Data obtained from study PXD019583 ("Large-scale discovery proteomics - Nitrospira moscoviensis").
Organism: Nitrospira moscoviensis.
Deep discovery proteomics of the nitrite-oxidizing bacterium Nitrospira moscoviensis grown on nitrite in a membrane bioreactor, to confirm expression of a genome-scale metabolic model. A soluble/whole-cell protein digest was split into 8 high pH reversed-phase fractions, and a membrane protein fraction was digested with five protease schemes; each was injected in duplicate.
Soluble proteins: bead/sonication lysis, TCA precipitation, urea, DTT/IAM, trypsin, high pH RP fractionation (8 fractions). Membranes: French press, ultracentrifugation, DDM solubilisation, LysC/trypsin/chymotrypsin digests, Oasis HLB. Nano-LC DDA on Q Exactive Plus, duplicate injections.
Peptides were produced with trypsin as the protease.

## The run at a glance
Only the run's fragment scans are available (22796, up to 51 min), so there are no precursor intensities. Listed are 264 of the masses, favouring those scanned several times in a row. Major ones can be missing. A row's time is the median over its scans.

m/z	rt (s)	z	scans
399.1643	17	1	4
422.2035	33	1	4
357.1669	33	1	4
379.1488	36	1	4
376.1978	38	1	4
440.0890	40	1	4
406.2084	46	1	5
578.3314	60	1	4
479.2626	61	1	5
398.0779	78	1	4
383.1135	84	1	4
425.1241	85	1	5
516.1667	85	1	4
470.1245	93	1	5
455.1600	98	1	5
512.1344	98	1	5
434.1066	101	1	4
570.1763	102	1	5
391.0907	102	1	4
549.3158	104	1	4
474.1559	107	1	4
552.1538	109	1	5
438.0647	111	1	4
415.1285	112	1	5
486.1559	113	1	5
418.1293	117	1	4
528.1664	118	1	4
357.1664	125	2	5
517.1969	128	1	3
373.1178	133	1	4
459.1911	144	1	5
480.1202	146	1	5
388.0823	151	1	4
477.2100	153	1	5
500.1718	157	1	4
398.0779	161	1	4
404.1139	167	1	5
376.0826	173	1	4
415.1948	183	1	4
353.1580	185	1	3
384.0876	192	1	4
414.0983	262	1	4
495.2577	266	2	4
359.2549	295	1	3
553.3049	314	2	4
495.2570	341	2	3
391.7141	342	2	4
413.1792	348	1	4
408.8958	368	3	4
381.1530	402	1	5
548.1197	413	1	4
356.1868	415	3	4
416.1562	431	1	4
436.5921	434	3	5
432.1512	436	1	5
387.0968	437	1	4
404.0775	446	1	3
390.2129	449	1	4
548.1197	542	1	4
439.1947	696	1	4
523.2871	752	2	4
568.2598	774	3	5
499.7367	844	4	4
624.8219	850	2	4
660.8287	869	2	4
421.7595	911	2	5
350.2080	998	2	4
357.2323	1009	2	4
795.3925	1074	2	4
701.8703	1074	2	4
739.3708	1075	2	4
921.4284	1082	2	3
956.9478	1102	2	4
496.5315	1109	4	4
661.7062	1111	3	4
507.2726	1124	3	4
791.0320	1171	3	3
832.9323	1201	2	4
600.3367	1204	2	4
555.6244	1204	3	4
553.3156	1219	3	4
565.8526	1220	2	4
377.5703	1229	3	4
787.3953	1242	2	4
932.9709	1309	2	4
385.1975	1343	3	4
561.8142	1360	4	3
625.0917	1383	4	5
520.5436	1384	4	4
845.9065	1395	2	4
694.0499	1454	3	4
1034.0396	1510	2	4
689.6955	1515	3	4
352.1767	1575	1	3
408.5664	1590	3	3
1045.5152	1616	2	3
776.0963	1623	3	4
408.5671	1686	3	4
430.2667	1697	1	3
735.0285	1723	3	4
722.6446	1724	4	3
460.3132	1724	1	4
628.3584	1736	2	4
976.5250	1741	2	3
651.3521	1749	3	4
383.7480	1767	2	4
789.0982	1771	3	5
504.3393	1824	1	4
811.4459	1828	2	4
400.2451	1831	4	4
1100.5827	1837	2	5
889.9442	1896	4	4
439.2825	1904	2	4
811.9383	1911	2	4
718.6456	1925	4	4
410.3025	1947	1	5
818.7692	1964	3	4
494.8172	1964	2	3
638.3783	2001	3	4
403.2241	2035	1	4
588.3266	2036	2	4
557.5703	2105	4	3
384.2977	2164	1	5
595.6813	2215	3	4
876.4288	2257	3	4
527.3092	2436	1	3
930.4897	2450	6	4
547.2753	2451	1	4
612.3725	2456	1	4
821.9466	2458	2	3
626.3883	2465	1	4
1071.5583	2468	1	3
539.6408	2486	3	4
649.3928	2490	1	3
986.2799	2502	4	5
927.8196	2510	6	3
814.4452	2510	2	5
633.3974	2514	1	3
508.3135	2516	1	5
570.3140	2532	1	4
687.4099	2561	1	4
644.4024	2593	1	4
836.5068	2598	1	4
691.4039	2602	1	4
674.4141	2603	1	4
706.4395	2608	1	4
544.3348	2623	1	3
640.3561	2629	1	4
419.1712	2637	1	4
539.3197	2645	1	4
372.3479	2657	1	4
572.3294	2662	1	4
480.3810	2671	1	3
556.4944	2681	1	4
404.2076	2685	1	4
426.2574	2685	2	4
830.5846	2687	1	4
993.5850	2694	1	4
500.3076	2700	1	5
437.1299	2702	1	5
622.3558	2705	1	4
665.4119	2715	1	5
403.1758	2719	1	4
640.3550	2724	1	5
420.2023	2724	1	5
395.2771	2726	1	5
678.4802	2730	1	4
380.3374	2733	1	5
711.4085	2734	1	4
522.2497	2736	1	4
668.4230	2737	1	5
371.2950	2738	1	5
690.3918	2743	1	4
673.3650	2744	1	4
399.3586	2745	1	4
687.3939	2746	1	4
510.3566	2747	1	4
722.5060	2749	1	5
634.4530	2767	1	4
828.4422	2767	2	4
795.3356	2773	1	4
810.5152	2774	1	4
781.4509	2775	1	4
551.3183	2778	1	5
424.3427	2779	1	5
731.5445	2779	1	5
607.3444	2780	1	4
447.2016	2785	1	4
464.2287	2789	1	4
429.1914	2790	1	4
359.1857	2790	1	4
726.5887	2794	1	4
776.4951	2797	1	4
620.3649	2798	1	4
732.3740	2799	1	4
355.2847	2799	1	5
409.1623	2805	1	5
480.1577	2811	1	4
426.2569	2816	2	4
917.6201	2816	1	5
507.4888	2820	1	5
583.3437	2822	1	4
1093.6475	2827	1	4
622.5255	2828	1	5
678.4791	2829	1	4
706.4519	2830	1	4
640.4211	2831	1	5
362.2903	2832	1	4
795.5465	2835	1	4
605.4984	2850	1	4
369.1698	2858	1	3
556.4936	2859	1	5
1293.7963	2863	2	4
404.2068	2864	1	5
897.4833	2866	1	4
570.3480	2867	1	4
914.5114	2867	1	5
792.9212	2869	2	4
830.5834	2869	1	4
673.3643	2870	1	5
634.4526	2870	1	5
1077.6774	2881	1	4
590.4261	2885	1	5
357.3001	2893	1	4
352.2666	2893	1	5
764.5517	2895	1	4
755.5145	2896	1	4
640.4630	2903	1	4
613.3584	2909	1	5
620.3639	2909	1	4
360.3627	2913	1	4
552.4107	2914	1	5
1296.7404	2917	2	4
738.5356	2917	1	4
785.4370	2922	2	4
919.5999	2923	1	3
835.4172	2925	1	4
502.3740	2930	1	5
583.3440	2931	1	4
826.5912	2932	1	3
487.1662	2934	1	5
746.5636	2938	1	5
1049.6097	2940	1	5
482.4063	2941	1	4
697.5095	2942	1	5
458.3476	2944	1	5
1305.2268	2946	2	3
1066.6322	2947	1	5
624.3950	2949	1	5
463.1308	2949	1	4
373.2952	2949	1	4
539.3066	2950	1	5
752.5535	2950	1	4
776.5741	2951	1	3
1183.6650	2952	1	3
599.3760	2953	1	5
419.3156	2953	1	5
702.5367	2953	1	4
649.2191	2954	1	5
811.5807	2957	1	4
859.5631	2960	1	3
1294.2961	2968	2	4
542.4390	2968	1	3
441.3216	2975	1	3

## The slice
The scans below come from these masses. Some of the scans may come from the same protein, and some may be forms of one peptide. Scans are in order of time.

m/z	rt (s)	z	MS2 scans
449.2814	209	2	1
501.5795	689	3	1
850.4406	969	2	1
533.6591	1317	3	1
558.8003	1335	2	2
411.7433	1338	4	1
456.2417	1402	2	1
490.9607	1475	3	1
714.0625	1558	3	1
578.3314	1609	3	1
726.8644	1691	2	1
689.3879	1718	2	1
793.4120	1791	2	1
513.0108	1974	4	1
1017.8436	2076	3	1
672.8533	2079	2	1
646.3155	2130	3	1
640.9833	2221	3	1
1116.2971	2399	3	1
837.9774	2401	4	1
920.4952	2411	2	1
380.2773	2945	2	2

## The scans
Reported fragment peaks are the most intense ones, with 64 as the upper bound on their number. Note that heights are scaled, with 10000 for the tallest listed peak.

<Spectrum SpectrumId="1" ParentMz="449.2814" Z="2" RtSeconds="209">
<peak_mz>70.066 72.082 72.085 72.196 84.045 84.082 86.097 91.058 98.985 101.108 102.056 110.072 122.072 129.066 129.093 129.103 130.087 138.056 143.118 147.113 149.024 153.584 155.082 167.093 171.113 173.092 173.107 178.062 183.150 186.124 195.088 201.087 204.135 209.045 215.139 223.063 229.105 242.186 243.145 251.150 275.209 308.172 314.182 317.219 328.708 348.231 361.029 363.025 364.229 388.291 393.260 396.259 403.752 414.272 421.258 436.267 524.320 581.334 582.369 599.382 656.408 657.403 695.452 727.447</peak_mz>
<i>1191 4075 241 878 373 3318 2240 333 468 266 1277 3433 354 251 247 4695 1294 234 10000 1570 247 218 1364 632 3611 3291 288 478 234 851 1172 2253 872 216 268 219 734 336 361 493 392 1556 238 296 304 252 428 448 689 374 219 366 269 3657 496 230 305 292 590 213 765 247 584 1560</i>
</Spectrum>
Annotated peaks:
| m/z | ion |
|---|---|
| 70.066 | immonium P |
| 72.082 | immonium V |
| 84.082 | immonium K-NH3 |
| 86.097 | immonium L/I |
| 101.108 | immonium K |
| 129.066 | internal AG |
| 129.103 | y1-H2O |
| 130.087 | y1-NH3 |
| 143.118 | a2 |
| 147.113 | y1 |
| 171.113 | b2 |
| 186.124 | y2-H2O |
| 204.135 | y2 |
| 243.145 | internal GGK |
| 314.182 | internal AGGK |
| 317.219 | y3 |
| 328.708 | y7^2 |
| 364.229 | y8^2 |
| 396.259 | y4-H2O |
| 414.272 | y4 |
| 582.369 | y6-NH3 |
| 599.382 | y6 |
| 656.408 | y7 |
| 727.447 | y8 |
Possible peptides: {"AVAGGKPLGK": "secure"}
From: CBS domain-containing protein (NITMOv2_1735, A0A0K2GB32)

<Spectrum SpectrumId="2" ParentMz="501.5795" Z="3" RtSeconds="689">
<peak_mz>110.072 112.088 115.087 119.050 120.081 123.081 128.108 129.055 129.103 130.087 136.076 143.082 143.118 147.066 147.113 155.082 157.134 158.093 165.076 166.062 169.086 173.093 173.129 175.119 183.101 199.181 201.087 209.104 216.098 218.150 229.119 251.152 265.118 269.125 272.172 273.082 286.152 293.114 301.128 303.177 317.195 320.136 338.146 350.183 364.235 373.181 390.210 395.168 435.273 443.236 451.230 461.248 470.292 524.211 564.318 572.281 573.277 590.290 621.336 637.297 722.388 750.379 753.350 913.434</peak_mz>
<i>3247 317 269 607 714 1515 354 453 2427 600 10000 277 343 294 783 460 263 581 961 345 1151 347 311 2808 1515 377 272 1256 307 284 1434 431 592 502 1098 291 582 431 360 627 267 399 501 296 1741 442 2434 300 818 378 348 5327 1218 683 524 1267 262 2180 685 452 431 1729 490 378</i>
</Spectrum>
Annotated peaks:
| m/z | ion |
|---|---|
| 110.072 | immonium H |
| 112.088 | immonium R-NH3 |
| 136.076 | immonium Y |
| 158.093 | y1-NH3 |
| 173.093 | internal AE-CO |
| 175.119 | y1 |
| 199.181 | a2 |
| 201.087 | internal AE |
| 209.104 | internal HA |
| 216.098 | internal SQ |
| 251.152 | internal IH |
| 265.118 | internal EY-CO |
| 286.152 | y2-NH3 |
| 293.114 | internal EY |
| 303.177 | y2 |
| 320.136 | internal HAE-H2O |
| 338.146 | internal HAE |
| 364.235 | b3 |
| 373.181 | y3-NH3 |
| 390.210 | y3 |
| 395.168 | internal HAEG |
| 435.273 | b4 |
| 443.236 | y4-H2O |
| 451.230 | internal IHAE |
| 461.248 | y4 |
| 564.318 | b5 |
| 572.281 | y5-H2O |
| 590.290 | y5 |
| 621.336 | b6 |
| 722.388 | a7 |
| 750.379 | b7 |
| 753.350 | y6 |
| 913.434 | b8 |
Possible peptides: {"IIHAEGEYEASQR": "secure"}
From: Protein QmcA (NITMOv2_0375, A0A0K2G754)

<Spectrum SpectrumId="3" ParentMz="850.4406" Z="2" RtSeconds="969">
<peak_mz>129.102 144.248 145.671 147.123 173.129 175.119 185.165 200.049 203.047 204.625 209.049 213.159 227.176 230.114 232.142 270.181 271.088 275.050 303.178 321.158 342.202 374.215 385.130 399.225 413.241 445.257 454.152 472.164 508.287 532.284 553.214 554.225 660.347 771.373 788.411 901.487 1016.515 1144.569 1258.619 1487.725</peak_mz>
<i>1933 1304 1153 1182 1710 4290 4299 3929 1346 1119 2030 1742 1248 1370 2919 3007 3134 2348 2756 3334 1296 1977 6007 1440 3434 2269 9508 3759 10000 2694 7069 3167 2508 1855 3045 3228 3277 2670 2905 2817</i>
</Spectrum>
Annotated peaks:
| m/z | ion |
|---|---|
| 175.119 | y1 |
| 185.165 | a2 |
| 213.159 | b2 |
| 230.114 | internal GAT |
| 232.142 | y2 |
| 270.181 | b3 |
| 303.178 | y3 |
| 374.215 | y4 |
| 445.257 | y5 |
| 532.284 | y6 |
| 660.347 | y7 |
| 771.373 | y8-NH3 |
| 788.411 | y8 |
| 901.487 | y9 |
| 1016.515 | y10 |
| 1144.569 | y11 |
| 1258.619 | y12 |
| 1487.725 | y15 |
Possible peptides: {"IVGATNQDLQQSAAAGR": "secure"}
From: Transcriptional regulatory protein ZraR (zraR, A0A0K2GBJ1)

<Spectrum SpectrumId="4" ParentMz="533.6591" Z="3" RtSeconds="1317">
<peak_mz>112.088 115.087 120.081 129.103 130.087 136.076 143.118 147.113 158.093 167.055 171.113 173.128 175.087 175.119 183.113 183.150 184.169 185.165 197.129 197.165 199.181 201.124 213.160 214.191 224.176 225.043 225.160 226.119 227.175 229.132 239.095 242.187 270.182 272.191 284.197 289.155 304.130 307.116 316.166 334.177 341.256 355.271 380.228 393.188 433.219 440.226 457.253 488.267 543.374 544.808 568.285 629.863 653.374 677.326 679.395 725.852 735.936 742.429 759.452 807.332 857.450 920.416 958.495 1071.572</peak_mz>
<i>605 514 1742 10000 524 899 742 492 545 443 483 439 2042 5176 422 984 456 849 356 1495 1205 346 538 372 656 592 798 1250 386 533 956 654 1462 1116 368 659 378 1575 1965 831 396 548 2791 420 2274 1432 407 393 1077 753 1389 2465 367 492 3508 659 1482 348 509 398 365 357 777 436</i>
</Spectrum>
Annotated peaks:
| m/z | ion |
|---|---|
| 112.088 | immonium R-NH3 |
| 158.093 | y1-NH3 |
| 175.119 | y1 |
| 214.191 | a2 |
| 224.176 | b2-H2O |
| 225.160 | b2-NH3 |
| 242.187 | b2 |
| 270.182 | internal LVG |
| 272.191 | y4^2 |
| 284.197 | internal GIL |
| 341.256 | b3 |
| 380.228 | y6^2 |
| 488.267 | y8^2 |
| 543.374 | y4 |
| 544.808 | y9^2 |
| 629.863 | y11^2 |
| 679.395 | y12^2 |
| 735.936 | y13^2 |
| 742.429 | y6-NH3 |
| 759.452 | y6 |
| 857.450 | y7-NH3 |
| 958.495 | y8-NH3 |
| 1071.572 | y9-NH3 |
Possible peptides: {"KLVGILTDTDIVRR": "secure"}
From: CBS domain-containing protein (NITMOv2_1735, A0A0K2GB32)

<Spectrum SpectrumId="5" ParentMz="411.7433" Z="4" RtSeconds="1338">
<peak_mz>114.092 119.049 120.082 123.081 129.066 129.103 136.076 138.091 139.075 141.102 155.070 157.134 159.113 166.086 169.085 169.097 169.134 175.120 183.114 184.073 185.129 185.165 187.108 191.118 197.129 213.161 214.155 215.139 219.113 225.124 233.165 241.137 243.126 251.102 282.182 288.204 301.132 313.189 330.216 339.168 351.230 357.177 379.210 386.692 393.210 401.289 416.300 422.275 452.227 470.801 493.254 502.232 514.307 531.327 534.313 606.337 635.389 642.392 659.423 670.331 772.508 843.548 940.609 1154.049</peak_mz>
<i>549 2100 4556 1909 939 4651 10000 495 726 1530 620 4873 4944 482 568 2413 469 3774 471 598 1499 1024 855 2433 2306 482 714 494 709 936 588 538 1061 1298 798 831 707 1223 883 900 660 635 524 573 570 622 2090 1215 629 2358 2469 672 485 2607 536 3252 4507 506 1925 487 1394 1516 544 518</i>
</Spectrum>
Annotated peaks:
| m/z | ion |
|---|---|
| 136.076 | immonium Y |
| 157.134 | a2 |
| 175.120 | y1 |
| 185.129 | b2 |
| 282.182 | internal PAL |
| 288.204 | y2 |
| 313.189 | b3 |
| 330.216 | y5^2 |
| 357.177 | internal QID |
| 416.300 | y3 |
| 422.275 | y7^2 |
| 470.801 | y8^2 |
| 531.327 | y4 |
| 642.392 | y5-NH3 |
| 659.423 | y5 |
| 772.508 | y6 |
| 843.548 | y7 |
Possible peptides: {"ALQIDYPALKDKIR": "secure"}
From: YokE-like PH domain-containing protein (NITMOv2_0928, A0A0K2G9U2)

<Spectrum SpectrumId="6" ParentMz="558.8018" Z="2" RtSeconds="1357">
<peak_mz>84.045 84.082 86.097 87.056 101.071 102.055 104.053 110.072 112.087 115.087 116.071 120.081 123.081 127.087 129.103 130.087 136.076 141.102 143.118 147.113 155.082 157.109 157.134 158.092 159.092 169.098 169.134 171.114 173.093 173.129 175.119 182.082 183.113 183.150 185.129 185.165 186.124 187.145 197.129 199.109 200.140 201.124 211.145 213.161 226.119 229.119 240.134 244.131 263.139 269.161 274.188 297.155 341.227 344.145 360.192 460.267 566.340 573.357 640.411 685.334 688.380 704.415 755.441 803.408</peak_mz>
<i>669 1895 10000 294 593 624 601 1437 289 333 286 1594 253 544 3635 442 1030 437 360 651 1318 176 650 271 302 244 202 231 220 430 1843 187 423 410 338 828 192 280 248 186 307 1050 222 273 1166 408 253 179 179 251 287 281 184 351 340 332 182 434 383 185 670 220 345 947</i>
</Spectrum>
Annotated peaks:
| m/z | ion |
|---|---|
| 84.045 | immonium E-H2O |
| 86.097 | immonium L/I |
| 102.055 | immonium E |
| 112.087 | immonium R-NH3 |
| 157.109 | y1-H2O |
| 158.092 | y1-NH3 |
| 173.129 | a2 |
| 175.119 | y1 |
| 183.113 | b2-H2O |
| 201.124 | b2 |
| 460.267 | y3 |
| 573.357 | y4 |
| 688.380 | y5 |
| 803.408 | y6 |
Possible peptides: {"LSLDDIERR": "uncertain"}
From: Transcriptional regulatory protein ZraR (zraR, A0A0K2GBJ1), if the peptide is right

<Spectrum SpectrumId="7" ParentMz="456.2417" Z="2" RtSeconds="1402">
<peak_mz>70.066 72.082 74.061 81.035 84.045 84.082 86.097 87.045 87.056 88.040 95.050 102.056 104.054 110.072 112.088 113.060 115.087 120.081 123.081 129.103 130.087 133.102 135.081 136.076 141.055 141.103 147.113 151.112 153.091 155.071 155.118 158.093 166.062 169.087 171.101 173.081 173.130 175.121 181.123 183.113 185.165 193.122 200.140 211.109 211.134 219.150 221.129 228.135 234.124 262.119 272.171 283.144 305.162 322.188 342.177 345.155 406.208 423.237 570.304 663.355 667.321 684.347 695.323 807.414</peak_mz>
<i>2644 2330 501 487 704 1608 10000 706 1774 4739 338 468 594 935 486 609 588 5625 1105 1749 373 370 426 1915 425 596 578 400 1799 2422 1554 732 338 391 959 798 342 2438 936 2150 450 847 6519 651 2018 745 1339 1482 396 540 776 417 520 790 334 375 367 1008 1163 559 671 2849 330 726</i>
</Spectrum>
Annotated peaks:
| m/z | ion |
|---|---|
| 74.061 | immonium T |
| 86.097 | immonium L/I |
| 87.056 | a1 |
| 112.088 | immonium R-NH3 |
| 120.081 | immonium F |
| 158.093 | y1-NH3 |
| 175.121 | y1 |
| 200.140 | a2 |
| 211.109 | b2-NH3 |
| 228.135 | b2 |
| 234.124 | internal NF-CO |
| 262.119 | internal NF |
| 305.162 | y2-NH3 |
| 322.188 | y2 |
| 342.177 | b3 |
| 406.208 | y3-NH3 |
| 423.237 | y3 |
| 570.304 | y4 |
| 667.321 | y5-NH3 |
| 684.347 | y5 |
Possible peptides: {"NLNFTFR": "secure"}
From: Tll0287-like domain-containing protein (NITMOv2_1038, A0A0K2G9E0)

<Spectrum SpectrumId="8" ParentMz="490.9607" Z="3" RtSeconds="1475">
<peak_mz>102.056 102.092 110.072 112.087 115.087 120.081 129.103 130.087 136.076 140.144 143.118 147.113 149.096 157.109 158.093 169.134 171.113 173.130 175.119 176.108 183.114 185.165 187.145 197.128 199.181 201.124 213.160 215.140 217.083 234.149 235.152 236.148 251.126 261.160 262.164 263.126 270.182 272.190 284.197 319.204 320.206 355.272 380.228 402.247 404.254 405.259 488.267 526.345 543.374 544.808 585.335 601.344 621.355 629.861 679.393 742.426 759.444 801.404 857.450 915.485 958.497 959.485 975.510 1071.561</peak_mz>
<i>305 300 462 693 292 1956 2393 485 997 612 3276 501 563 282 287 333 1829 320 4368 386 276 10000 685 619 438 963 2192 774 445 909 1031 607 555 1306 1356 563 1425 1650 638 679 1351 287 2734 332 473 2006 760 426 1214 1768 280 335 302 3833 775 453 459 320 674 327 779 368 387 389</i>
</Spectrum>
Against scan 4, the neutral mass is about 128.10 Da lighter. Recurring here: scan 4's y4, y4^2, y6, y6^2, y8^2, y9^2, y11^2 and y12^2. Moved by the same mass: that scan's b3 to 213.160 (b2 here).
Annotated peaks:
| m/z | ion |
|---|---|
| 112.087 | immonium R-NH3 |
| 143.118 | internal GI-CO |
| 157.109 | y1-H2O |
| 158.093 | y1-NH3 |
| 171.113 | internal GI |
| 175.119 | y1 |
| 185.165 | a2 |
| 187.145 | internal LT-CO |
| 197.128 | internal LT-H2O |
| 213.160 | b2 |
| 215.140 | internal LT |
| 217.083 | internal TD |
| 270.182 | b3 |
| 272.190 | y4^2 |
| 284.197 | internal GIL |
| 380.228 | y6^2 |
| 488.267 | y8^2 |
| 526.345 | y4-NH3 |
| 543.374 | y4 |
| 544.808 | y9^2 |
| 601.344 | y10^2 |
| 629.861 | y11^2 |
| 679.393 | y12^2 |
| 742.426 | y6-NH3 |
| 759.444 | y6 |
| 857.450 | y7-NH3 |
| 958.497 | y8-NH3 |
Possible peptides: {"LVGILTDTDIVRR": "secure"}
From: CBS domain-containing protein (NITMOv2_1735, A0A0K2GB32)

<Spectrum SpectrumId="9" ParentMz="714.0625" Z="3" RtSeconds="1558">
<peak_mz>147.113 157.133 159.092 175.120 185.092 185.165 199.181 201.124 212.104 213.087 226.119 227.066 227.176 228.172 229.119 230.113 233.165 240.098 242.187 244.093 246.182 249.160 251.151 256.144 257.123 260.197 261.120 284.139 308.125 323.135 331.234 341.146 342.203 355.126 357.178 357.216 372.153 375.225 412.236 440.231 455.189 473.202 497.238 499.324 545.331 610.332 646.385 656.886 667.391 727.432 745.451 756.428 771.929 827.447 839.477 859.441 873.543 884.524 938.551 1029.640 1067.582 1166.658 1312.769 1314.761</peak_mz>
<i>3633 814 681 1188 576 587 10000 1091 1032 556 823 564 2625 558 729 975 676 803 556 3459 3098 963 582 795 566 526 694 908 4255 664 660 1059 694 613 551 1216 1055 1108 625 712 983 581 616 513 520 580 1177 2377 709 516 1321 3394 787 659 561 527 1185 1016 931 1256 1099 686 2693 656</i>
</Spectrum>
Annotated peaks:
| m/z | ion |
|---|---|
| 147.113 | y1 |
| 159.092 | immonium W |
| 199.181 | a2 |
| 201.124 | internal VT |
| 212.104 | internal QT-H2O |
| 227.176 | b2 |
| 228.172 | y2-H2O |
| 229.119 | internal ID |
| 230.113 | internal QT |
| 244.093 | internal DQ |
| 246.182 | y2 |
| 256.144 | internal PW-CO |
| 257.123 | internal QQ |
| 284.139 | internal PW |
| 342.203 | b3 |
| 357.178 | internal IDQ |
| 357.216 | y3-H2O |
| 372.153 | internal DQQ |
| 375.225 | y3 |
| 440.231 | internal PWGV |
| 473.202 | internal DQQT |
| 545.331 | y5 |
| 646.385 | y6 |
| 656.886 | y12^2 |
| 667.391 | internal PWGVKV |
| 727.432 | y7-H2O |
| 745.451 | y7 |
| 771.929 | y14^2 |
| 827.447 | y15-NH3^2 |
| 873.543 | y8 |
| 1029.640 | y10 |
| 1312.769 | y12 |
Possible peptides: {"IIDQQTEPWGVKVTAVEVK": "secure"}
From: Protein QmcA (NITMOv2_0375, A0A0K2G754)

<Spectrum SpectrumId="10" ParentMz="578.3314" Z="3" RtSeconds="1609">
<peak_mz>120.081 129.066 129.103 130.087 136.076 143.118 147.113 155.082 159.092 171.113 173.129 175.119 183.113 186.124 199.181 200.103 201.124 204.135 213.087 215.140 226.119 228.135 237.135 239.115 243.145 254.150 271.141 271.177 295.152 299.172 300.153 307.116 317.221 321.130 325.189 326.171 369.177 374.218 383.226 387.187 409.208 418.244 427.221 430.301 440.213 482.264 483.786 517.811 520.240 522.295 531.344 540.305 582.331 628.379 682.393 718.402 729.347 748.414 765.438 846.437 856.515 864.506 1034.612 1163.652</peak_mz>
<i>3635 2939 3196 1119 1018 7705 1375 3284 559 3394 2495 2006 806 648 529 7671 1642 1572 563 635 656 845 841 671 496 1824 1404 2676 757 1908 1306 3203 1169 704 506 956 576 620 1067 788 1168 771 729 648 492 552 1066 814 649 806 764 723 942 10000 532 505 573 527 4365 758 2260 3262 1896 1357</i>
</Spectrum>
Annotated peaks:
| m/z | ion |
|---|---|
| 129.066 | b2 |
| 175.119 | y1 |
| 200.103 | b3 |
| 228.135 | internal GAV |
| 271.177 | a4 |
| 299.172 | b4 |
| 300.153 | internal IEG |
| 374.218 | y7-H2O^2 |
| 383.226 | y7^2 |
| 387.187 | internal SIEG |
| 418.244 | y4 |
| 517.811 | y10^2 |
| 582.331 | y11^2 |
| 628.379 | y6 |
| 682.393 | y13^2 |
| 748.414 | y7-NH3 |
| 765.438 | y7 |
| 864.506 | y8 |
| 1034.612 | y10 |
| 1163.652 | y11 |
Possible peptides: {"AGAVASIEGIVHPITAAR": "secure"}
From: Isoaspartyl peptidase (iaaA, A0A0K2GJH6)

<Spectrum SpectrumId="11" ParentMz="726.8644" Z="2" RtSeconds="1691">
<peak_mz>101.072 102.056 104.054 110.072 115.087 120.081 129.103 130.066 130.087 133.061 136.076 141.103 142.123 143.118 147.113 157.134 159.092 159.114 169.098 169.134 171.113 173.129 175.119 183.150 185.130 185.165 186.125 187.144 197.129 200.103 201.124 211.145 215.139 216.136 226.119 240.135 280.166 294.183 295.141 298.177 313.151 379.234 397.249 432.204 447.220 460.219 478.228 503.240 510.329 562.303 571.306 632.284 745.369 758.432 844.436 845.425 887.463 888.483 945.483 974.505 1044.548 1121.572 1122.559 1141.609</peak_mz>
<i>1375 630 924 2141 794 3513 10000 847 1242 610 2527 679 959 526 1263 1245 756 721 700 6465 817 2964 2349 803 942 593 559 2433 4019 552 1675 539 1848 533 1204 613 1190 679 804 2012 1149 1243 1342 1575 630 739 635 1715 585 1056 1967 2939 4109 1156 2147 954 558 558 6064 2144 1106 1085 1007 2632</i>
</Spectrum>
Annotated peaks: none
Possible peptides: no confident match

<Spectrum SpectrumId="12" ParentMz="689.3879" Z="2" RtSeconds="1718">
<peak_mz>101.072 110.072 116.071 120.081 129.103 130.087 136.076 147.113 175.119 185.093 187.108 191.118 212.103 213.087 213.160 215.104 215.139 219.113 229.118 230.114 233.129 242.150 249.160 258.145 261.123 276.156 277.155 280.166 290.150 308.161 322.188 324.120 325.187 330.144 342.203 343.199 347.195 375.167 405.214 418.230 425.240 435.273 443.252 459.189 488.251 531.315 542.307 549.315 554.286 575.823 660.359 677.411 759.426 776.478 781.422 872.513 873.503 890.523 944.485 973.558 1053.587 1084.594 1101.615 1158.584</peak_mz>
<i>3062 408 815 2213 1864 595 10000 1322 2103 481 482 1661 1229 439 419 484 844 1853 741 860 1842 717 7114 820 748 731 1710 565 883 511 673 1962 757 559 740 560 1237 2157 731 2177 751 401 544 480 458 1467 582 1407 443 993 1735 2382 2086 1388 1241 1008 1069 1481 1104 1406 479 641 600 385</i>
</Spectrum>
Annotated peaks:
| m/z | ion |
|---|---|
| 101.072 | immonium Q |
| 129.103 | y1-H2O |
| 130.087 | y1-NH3 |
| 136.076 | immonium Y |
| 147.113 | y1 |
| 212.103 | internal QT-H2O |
| 213.160 | internal LV |
| 215.139 | internal TL |
| 229.118 | internal VE |
| 230.114 | internal QT |
| 242.150 | internal LQ |
| 249.160 | a2 |
| 258.145 | y2-H2O |
| 276.156 | y2 |
| 277.155 | b2 |
| 325.187 | internal LQT-H2O |
| 342.203 | internal LVE |
| 343.199 | internal LQT |
| 347.195 | y3 |
| 405.214 | b3 |
| 418.230 | y4 |
| 443.252 | internal TLVE |
| 488.251 | b4-H2O |
| 531.315 | y5 |
| 542.307 | y10-H2O^2 |
| 660.359 | y6 |
| 759.426 | y7 |
| 872.513 | y8 |
| 973.558 | y9 |
| 1101.615 | y10 |
Possible peptides: {"YLQTLVEIAAEK": "secure"}
From: Protein QmcA (NITMOv2_0375, A0A0K2G754)

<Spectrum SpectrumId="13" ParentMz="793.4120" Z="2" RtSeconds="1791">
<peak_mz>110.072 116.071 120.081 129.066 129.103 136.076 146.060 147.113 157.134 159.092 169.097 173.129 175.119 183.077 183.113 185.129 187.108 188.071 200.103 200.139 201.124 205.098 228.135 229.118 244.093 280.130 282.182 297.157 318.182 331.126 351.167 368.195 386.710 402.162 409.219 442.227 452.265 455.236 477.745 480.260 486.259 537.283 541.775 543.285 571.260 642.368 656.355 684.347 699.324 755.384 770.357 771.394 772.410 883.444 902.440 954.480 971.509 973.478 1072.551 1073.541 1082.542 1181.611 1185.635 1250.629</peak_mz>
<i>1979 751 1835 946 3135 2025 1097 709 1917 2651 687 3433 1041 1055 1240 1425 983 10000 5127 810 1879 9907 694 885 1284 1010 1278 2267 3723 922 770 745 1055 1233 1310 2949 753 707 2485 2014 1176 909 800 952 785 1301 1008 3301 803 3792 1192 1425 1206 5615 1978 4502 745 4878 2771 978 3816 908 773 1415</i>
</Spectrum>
Annotated peaks: none
Possible peptides: not identified

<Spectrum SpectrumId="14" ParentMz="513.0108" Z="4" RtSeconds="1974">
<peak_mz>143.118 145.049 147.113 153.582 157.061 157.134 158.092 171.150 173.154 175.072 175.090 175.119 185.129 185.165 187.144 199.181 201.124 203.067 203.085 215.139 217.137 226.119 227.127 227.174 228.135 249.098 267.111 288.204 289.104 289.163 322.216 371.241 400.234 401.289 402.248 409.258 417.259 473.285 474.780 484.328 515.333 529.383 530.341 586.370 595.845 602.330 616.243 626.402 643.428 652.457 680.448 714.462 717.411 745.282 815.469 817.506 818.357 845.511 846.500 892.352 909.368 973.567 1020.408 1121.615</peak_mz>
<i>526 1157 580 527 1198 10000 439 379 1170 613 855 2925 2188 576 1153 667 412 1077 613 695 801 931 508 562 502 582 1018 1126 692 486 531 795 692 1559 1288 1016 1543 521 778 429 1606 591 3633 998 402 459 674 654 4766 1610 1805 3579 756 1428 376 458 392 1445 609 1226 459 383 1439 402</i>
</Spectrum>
Annotated peaks:
| m/z | ion |
|---|---|
| 147.113 | y1 |
| 157.134 | a2 |
| 175.072 | internal SD-CO |
| 175.090 | internal MA-CO |
| 185.129 | b2 |
| 199.181 | internal LI-CO |
| 201.124 | internal IS |
| 203.067 | internal SD |
| 203.085 | internal MA |
| 227.174 | internal LI |
| 228.135 | internal IN |
| 249.098 | internal EH-H2O |
| 267.111 | internal EH |
| 322.216 | y5^2 |
| 400.234 | y3-NH3 |
| 417.259 | y3 |
| 530.341 | y4 |
| 626.402 | y5-NH3 |
| 643.428 | y5 |
| 714.462 | y6 |
| 845.511 | y7 |
| 973.567 | y8 |
Possible peptides: {"AISDFEHEFQMALINRK": "secure"}
From: Phosphopantetheine adenylyltransferase (coaD, A0A0K2GC93)
Apparently also in the isolation window: TIRIPVHMIETINKLIR/4 at m/z 512.56, with y1 175.119, b2 215.139, y2 288.204, b3 371.241, y3 401.289, b4 484.328, y4 529.383, b6 680.448, b7 817.506

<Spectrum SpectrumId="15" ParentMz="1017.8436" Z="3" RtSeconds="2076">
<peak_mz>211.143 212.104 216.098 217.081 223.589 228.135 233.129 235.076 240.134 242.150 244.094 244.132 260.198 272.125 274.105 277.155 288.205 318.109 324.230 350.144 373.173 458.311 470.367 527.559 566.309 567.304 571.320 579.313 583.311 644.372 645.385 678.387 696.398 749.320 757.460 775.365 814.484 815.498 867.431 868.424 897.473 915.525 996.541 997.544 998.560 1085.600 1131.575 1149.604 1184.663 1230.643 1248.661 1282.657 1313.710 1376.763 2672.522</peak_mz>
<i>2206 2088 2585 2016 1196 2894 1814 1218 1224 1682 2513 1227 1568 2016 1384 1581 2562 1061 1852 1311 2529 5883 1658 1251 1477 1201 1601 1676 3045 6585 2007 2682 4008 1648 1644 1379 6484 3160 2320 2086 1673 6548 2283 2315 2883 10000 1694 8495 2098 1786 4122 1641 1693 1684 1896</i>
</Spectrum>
Annotated peaks:
| m/z | ion |
|---|---|
| 211.143 | internal PL |
| 216.098 | internal SGA |
| 217.081 | internal DT |
| 228.135 | internal GAV |
| 235.076 | internal SM[Oxidation] |
| 244.094 | internal NE |
| 244.132 | a3 |
| 272.125 | b3 |
| 274.105 | internal GDT |
| 288.205 | y2 |
| 324.230 | internal PLI |
| 373.173 | b4 |
| 458.311 | y4 |
| 583.311 | b6 |
| 644.372 | y6 |
| 678.387 | b7-H2O |
| 696.398 | b7 |
| 757.460 | y7 |
| 814.484 | y8 |
| 897.473 | b10 |
| 915.525 | y9 |
| 996.541 | b11 |
| 997.544 | b11 13C |
| 1085.600 | y11-CH4SO |
| 1149.604 | y11 |
| 1184.663 | y12-CH4SO |
| 1230.643 | b13 |
| 1248.661 | y12 |
Possible peptides: {"VGDTPLIGSGVYADNESGAVSM[Oxidation]TGLGEGIIR": "secure"}
From: Isoaspartyl peptidase (iaaA, A0A0K2GJH6)

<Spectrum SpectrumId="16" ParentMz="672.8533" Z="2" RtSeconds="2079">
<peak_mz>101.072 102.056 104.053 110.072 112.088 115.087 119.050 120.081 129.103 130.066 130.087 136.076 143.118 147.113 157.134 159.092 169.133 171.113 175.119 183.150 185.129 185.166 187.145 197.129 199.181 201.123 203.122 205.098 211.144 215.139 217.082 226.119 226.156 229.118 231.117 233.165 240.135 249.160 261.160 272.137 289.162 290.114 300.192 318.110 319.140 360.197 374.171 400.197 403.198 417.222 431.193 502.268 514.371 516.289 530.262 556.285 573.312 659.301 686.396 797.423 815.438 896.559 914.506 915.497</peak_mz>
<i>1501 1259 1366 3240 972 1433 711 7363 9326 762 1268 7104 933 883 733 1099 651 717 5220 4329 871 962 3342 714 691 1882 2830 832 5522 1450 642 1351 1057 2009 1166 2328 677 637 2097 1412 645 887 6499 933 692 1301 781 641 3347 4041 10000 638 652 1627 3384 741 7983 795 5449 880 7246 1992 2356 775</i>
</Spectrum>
Annotated peaks:
| m/z | ion |
|---|---|
| 101.072 | a2 |
| 102.056 | immonium E |
| 104.053 | immonium M |
| 112.088 | immonium R-NH3 |
| 175.119 | y1 |
| 374.171 | b5 |
| 403.198 | a6 |
| 431.193 | b6 |
| 530.262 | b7 |
| 556.285 | y5-NH3 |
| 573.312 | y5 |
| 659.301 | b8 |
| 686.396 | y6 |
| 797.423 | y7-H2O |
| 815.438 | y7 |
| 914.506 | y8 |
Possible peptides: {"GASTGGVELMLPGR": "uncertain"}
From: Isoaspartyl peptidase (iaaA, A0A0K2GJH6), if the peptide is right

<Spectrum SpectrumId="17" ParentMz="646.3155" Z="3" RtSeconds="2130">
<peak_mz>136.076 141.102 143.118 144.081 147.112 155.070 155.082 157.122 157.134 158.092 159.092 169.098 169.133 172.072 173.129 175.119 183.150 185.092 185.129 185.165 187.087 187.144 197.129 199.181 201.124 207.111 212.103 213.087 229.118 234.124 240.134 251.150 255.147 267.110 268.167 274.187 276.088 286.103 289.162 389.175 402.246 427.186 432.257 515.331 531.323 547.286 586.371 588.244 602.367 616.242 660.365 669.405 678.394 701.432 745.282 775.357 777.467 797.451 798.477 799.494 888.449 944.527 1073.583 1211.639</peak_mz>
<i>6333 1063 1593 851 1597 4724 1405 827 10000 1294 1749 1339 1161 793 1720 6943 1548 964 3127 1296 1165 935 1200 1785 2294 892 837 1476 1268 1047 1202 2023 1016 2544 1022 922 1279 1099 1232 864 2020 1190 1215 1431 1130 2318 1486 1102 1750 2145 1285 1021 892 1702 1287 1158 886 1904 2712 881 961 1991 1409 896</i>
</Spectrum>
Annotated peaks:
| m/z | ion |
|---|---|
| 157.134 | a2 |
| 158.092 | y1-NH3 |
| 175.119 | y1 |
| 185.129 | b2 |
| 289.162 | y2 |
| 402.246 | y3 |
| 515.331 | y4 |
| 586.371 | y5 |
| 669.405 | y6-CH4SO |
| 944.527 | y8-CH4SO |
| 1073.583 | y9-CH4SO |
Possible peptides: {"AISDFEHEFQM[Oxidation]ALINR": "probable"}
From: Phosphopantetheine adenylyltransferase (coaD, A0A0K2GC93)

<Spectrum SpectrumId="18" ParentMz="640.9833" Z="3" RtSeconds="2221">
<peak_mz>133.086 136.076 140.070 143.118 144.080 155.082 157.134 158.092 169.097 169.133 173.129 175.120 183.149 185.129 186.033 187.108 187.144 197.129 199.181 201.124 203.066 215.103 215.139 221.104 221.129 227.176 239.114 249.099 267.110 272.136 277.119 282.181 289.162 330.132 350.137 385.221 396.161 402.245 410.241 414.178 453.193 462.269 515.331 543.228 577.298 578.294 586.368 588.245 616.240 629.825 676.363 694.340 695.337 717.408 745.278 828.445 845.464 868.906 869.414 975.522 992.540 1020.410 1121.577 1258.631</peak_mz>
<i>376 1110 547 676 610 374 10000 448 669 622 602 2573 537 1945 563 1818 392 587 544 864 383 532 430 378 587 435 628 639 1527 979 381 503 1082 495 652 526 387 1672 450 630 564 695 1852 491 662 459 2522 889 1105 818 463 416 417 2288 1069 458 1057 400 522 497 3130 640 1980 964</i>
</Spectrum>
Against scan 17, this peptide measures about 16.00 Da lighter. Shared peaks include scan 17's b2, y1, y2, y3, y4 and y5.
Annotated peaks:
| m/z | ion |
|---|---|
| 157.134 | a2 |
| 158.092 | y1-NH3 |
| 173.129 | internal IS-CO |
| 175.120 | y1 |
| 185.129 | b2 |
| 199.181 | internal LI-CO |
| 201.124 | internal IS |
| 203.066 | internal SD |
| 227.176 | internal LI |
| 239.114 | internal EH-CO |
| 249.099 | internal EH-H2O |
| 267.110 | internal EH |
| 272.136 | y2-NH3 |
| 277.119 | internal FE |
| 289.162 | y2 |
| 350.137 | internal SDF |
| 385.221 | y3-NH3 |
| 402.245 | y3 |
| 414.178 | internal FEH |
| 515.331 | y4 |
| 586.368 | y5 |
| 629.825 | y10^2 |
| 694.340 | y11^2 |
| 717.408 | y6 |
| 828.445 | y7-NH3 |
| 845.464 | y7 |
| 868.906 | y14^2 |
| 869.414 | y14^2 13C |
| 975.522 | y8-NH3 |
| 992.540 | y8 |
| 1121.577 | y9 |
| 1258.631 | y10 |
Possible peptides: {"AISDFEHEFQMALINR": "secure"}
From: Phosphopantetheine adenylyltransferase (coaD, A0A0K2GC93)

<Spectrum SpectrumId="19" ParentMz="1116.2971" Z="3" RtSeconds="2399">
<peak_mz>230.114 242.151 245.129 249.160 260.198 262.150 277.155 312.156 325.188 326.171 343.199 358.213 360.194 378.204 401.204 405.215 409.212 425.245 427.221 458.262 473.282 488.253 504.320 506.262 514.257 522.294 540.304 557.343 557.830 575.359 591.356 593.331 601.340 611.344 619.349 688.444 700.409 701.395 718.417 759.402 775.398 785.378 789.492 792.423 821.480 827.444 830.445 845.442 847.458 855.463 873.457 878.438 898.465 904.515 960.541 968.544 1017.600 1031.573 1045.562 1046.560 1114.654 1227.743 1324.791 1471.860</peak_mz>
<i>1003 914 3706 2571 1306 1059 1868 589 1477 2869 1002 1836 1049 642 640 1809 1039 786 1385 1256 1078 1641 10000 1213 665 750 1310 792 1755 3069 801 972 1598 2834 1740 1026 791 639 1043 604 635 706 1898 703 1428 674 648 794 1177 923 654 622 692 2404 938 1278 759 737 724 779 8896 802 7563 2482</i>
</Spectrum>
Annotated peaks:
| m/z | ion |
|---|---|
| 230.114 | internal QT |
| 242.151 | internal LQ |
| 245.129 | internal FP |
| 249.160 | a2 |
| 260.198 | y2 |
| 277.155 | b2 |
| 325.188 | internal LQT-H2O |
| 326.171 | internal PID |
| 343.199 | internal LQT |
| 358.213 | internal IFP |
| 401.204 | internal DTLA |
| 405.215 | b3 |
| 427.221 | internal PIDT |
| 488.253 | b4-H2O |
| 504.320 | y4 |
| 506.262 | b4 |
| 540.304 | internal PIDTL |
| 557.830 | y10^2 |
| 575.359 | y5 |
| 591.356 | a5 |
| 601.340 | b5-H2O |
| 611.344 | internal PIDTLA |
| 619.349 | b5 |
| 688.444 | y6 |
| 700.409 | b6-H2O |
| 701.395 | b6-NH3 |
| 718.417 | b6 |
| 789.492 | y7 |
| 847.458 | b7 |
| 873.457 | b16-NH3^2 |
| 904.515 | y8 |
| 960.541 | b8 |
| 1017.600 | y9 |
| 1031.573 | b9 |
| 1114.654 | y10 |
| 1227.743 | y11 |
| 1324.791 | y12 |
| 1471.860 | y13 |
Possible peptides: {"YLQTLVEIAAEKNSTTIFPIPIDTLAPFIK": "secure"}
From: Protein QmcA (NITMOv2_0375, A0A0K2G754)

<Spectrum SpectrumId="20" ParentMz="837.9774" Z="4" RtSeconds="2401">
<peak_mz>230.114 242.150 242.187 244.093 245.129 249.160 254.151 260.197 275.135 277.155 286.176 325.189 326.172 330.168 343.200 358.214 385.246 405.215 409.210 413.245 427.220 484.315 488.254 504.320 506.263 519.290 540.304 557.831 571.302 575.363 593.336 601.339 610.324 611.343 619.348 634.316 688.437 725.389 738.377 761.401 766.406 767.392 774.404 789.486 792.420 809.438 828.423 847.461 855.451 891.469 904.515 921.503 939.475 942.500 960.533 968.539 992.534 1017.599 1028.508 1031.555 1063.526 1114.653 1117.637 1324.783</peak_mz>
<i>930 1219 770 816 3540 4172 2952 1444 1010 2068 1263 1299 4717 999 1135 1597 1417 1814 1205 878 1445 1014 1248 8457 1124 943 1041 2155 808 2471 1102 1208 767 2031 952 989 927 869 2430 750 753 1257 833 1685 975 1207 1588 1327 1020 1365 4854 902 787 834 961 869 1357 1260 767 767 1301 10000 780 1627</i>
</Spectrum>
Annotated peaks:
| m/z | ion |
|---|---|
| 230.114 | internal QT |
| 242.150 | internal LQ |
| 242.187 | y2-H2O |
| 245.129 | internal FP |
| 249.160 | a2 |
| 260.197 | y2 |
| 277.155 | b2 |
| 286.176 | internal TLA |
| 325.189 | internal LQT-H2O |
| 326.172 | internal PID |
| 330.168 | internal IDT |
| 343.200 | internal LQT |
| 358.214 | internal IFP |
| 405.215 | b3 |
| 427.220 | internal PIDT |
| 488.254 | b4-H2O |
| 504.320 | y4 |
| 506.263 | b4 |
| 540.304 | internal PIDTL |
| 557.831 | y10^2 |
| 575.363 | y5 |
| 601.339 | b5-H2O |
| 611.343 | internal PIDTLA |
| 619.348 | b5 |
| 688.437 | y6 |
| 789.486 | y7 |
| 847.461 | b7 |
| 904.515 | y8 |
| 960.533 | b8 |
| 1017.599 | y9 |
| 1114.653 | y10 |
| 1324.783 | y12 |
Possible peptides: {"YLQTLVEIAAEKNSTTIFPIPIDTLAPFIK selected as M+2": "probable"}
From: Protein QmcA (NITMOv2_0375, A0A0K2G754)

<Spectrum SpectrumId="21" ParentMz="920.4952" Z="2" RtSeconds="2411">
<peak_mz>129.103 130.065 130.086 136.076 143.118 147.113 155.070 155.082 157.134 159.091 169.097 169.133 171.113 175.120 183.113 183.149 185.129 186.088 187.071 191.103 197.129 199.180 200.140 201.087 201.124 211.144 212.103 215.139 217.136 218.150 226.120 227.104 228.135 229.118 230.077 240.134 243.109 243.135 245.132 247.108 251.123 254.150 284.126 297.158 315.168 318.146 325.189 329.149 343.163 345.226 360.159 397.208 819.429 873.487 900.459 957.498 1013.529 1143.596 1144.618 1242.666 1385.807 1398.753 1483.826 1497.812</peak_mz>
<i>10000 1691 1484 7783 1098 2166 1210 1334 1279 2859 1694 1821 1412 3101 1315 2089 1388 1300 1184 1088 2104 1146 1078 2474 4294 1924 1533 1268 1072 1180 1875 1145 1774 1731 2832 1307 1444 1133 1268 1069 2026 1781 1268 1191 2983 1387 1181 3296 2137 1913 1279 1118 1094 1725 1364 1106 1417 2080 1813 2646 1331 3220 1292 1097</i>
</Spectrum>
Annotated peaks:
| m/z | ion |
|---|---|
| 136.076 | immonium Y |
| 230.077 | b3 |
| 315.168 | a4 |
| 329.149 | y2 |
| 343.163 | b4 |
| 957.498 | y7 |
| 1143.596 | y9 |
| 1242.666 | y10 |
| 1398.753 | y12 |
| 1497.812 | y13 |
Possible peptides: {"GGDIVGVVSVRDLLMFY": "favoured"}
From: CBS domain-containing protein (NITMOv2_1735, A0A0K2GB32), if the peptide is right

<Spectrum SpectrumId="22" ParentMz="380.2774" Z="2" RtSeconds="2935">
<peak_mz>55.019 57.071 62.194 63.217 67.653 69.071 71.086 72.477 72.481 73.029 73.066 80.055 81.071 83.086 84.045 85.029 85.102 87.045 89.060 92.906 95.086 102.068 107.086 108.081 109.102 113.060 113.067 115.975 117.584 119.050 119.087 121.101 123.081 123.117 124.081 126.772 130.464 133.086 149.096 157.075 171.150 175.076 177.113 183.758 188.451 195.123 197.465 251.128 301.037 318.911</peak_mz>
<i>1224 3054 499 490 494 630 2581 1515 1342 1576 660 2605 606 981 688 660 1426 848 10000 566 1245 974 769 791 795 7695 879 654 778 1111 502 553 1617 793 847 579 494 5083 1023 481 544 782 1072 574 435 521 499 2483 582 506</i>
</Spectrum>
Annotated peaks: none
Possible peptides: unassigned

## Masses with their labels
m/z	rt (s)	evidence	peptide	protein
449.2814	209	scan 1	AVAGGKPLGK	CBS domain-containing protein (A0A0K2GB32)
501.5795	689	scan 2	IIHAEGEYEASQR	Protein QmcA (A0A0K2G754)
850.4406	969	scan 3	IVGATNQDLQQSAAAGR	zraR
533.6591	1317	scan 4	KLVGILTDTDIVRR	CBS domain-containing protein (A0A0K2GB32)
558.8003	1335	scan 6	LSLDDIERR (only a guess)	zraR, if the peptide is right
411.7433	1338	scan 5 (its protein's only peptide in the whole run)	ALQIDYPALKDKIR	YokE-like PH domain-containing protein (A0A0K2G9U2) (rests on one peptide)
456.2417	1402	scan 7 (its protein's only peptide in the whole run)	NLNFTFR	Tll0287-like domain-containing protein (A0A0K2G9E0) (rests on one peptide)
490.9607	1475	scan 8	LVGILTDTDIVRR	CBS domain-containing protein (A0A0K2GB32)
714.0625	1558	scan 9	IIDQQTEPWGVKVTAVEVK	Protein QmcA (A0A0K2G754)
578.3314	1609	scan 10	AGAVASIEGIVHPITAAR	iaaA
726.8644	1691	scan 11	unlabelled	-
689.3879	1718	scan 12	YLQTLVEIAAEK	Protein QmcA (A0A0K2G754)
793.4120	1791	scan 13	unlabelled	-
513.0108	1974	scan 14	AISDFEHEFQMALINRK	coaD
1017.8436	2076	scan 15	VGDTPLIGSGVYADNESGAVSM[Oxidation]TGLGEGIIR	iaaA
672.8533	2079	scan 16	GASTGGVELMLPGR (only a guess)	iaaA, if the peptide is right
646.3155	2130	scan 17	AISDFEHEFQM[Oxidation]ALINR	coaD
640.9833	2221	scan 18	AISDFEHEFQMALINR	coaD
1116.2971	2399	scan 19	YLQTLVEIAAEKNSTTIFPIPIDTLAPFIK	Protein QmcA (A0A0K2G754)
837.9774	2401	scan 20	YLQTLVEIAAEKNSTTIFPIPIDTLAPFIK selected as M+2	Protein QmcA (A0A0K2G754)
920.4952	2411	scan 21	GGDIVGVVSVRDLLMFY (uncertain)	CBS domain-containing protein (A0A0K2GB32), if the peptide is right
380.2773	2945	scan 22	unlabelled	-

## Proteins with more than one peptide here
- Scans 1, 4 and 8: 3 peptides of CBS domain-containing protein (NITMOv2_1735, A0A0K2GB32). These scans cover residues 44-67 of its 144 residues. Scan 21 may belong here too.
- Scans 2, 9, 12, 19 and 20: 4 peptides of Protein QmcA (NITMOv2_0375, A0A0K2G754). These scans cover residues 145-163, 189-201 and 220-249 of its 254 residues.
- Scans 10 and 15: 2 peptides of Isoaspartyl peptidase (iaaA, A0A0K2GJH6). These scans cover residues 71-88 and 189-219 of its 293 residues. Scan 16 may belong here too.
- Scans 14, 17 and 18: 2 peptides of Phosphopantetheine adenylyltransferase (coaD, A0A0K2GC93). These scans cover residues 91-107 of its 162 residues.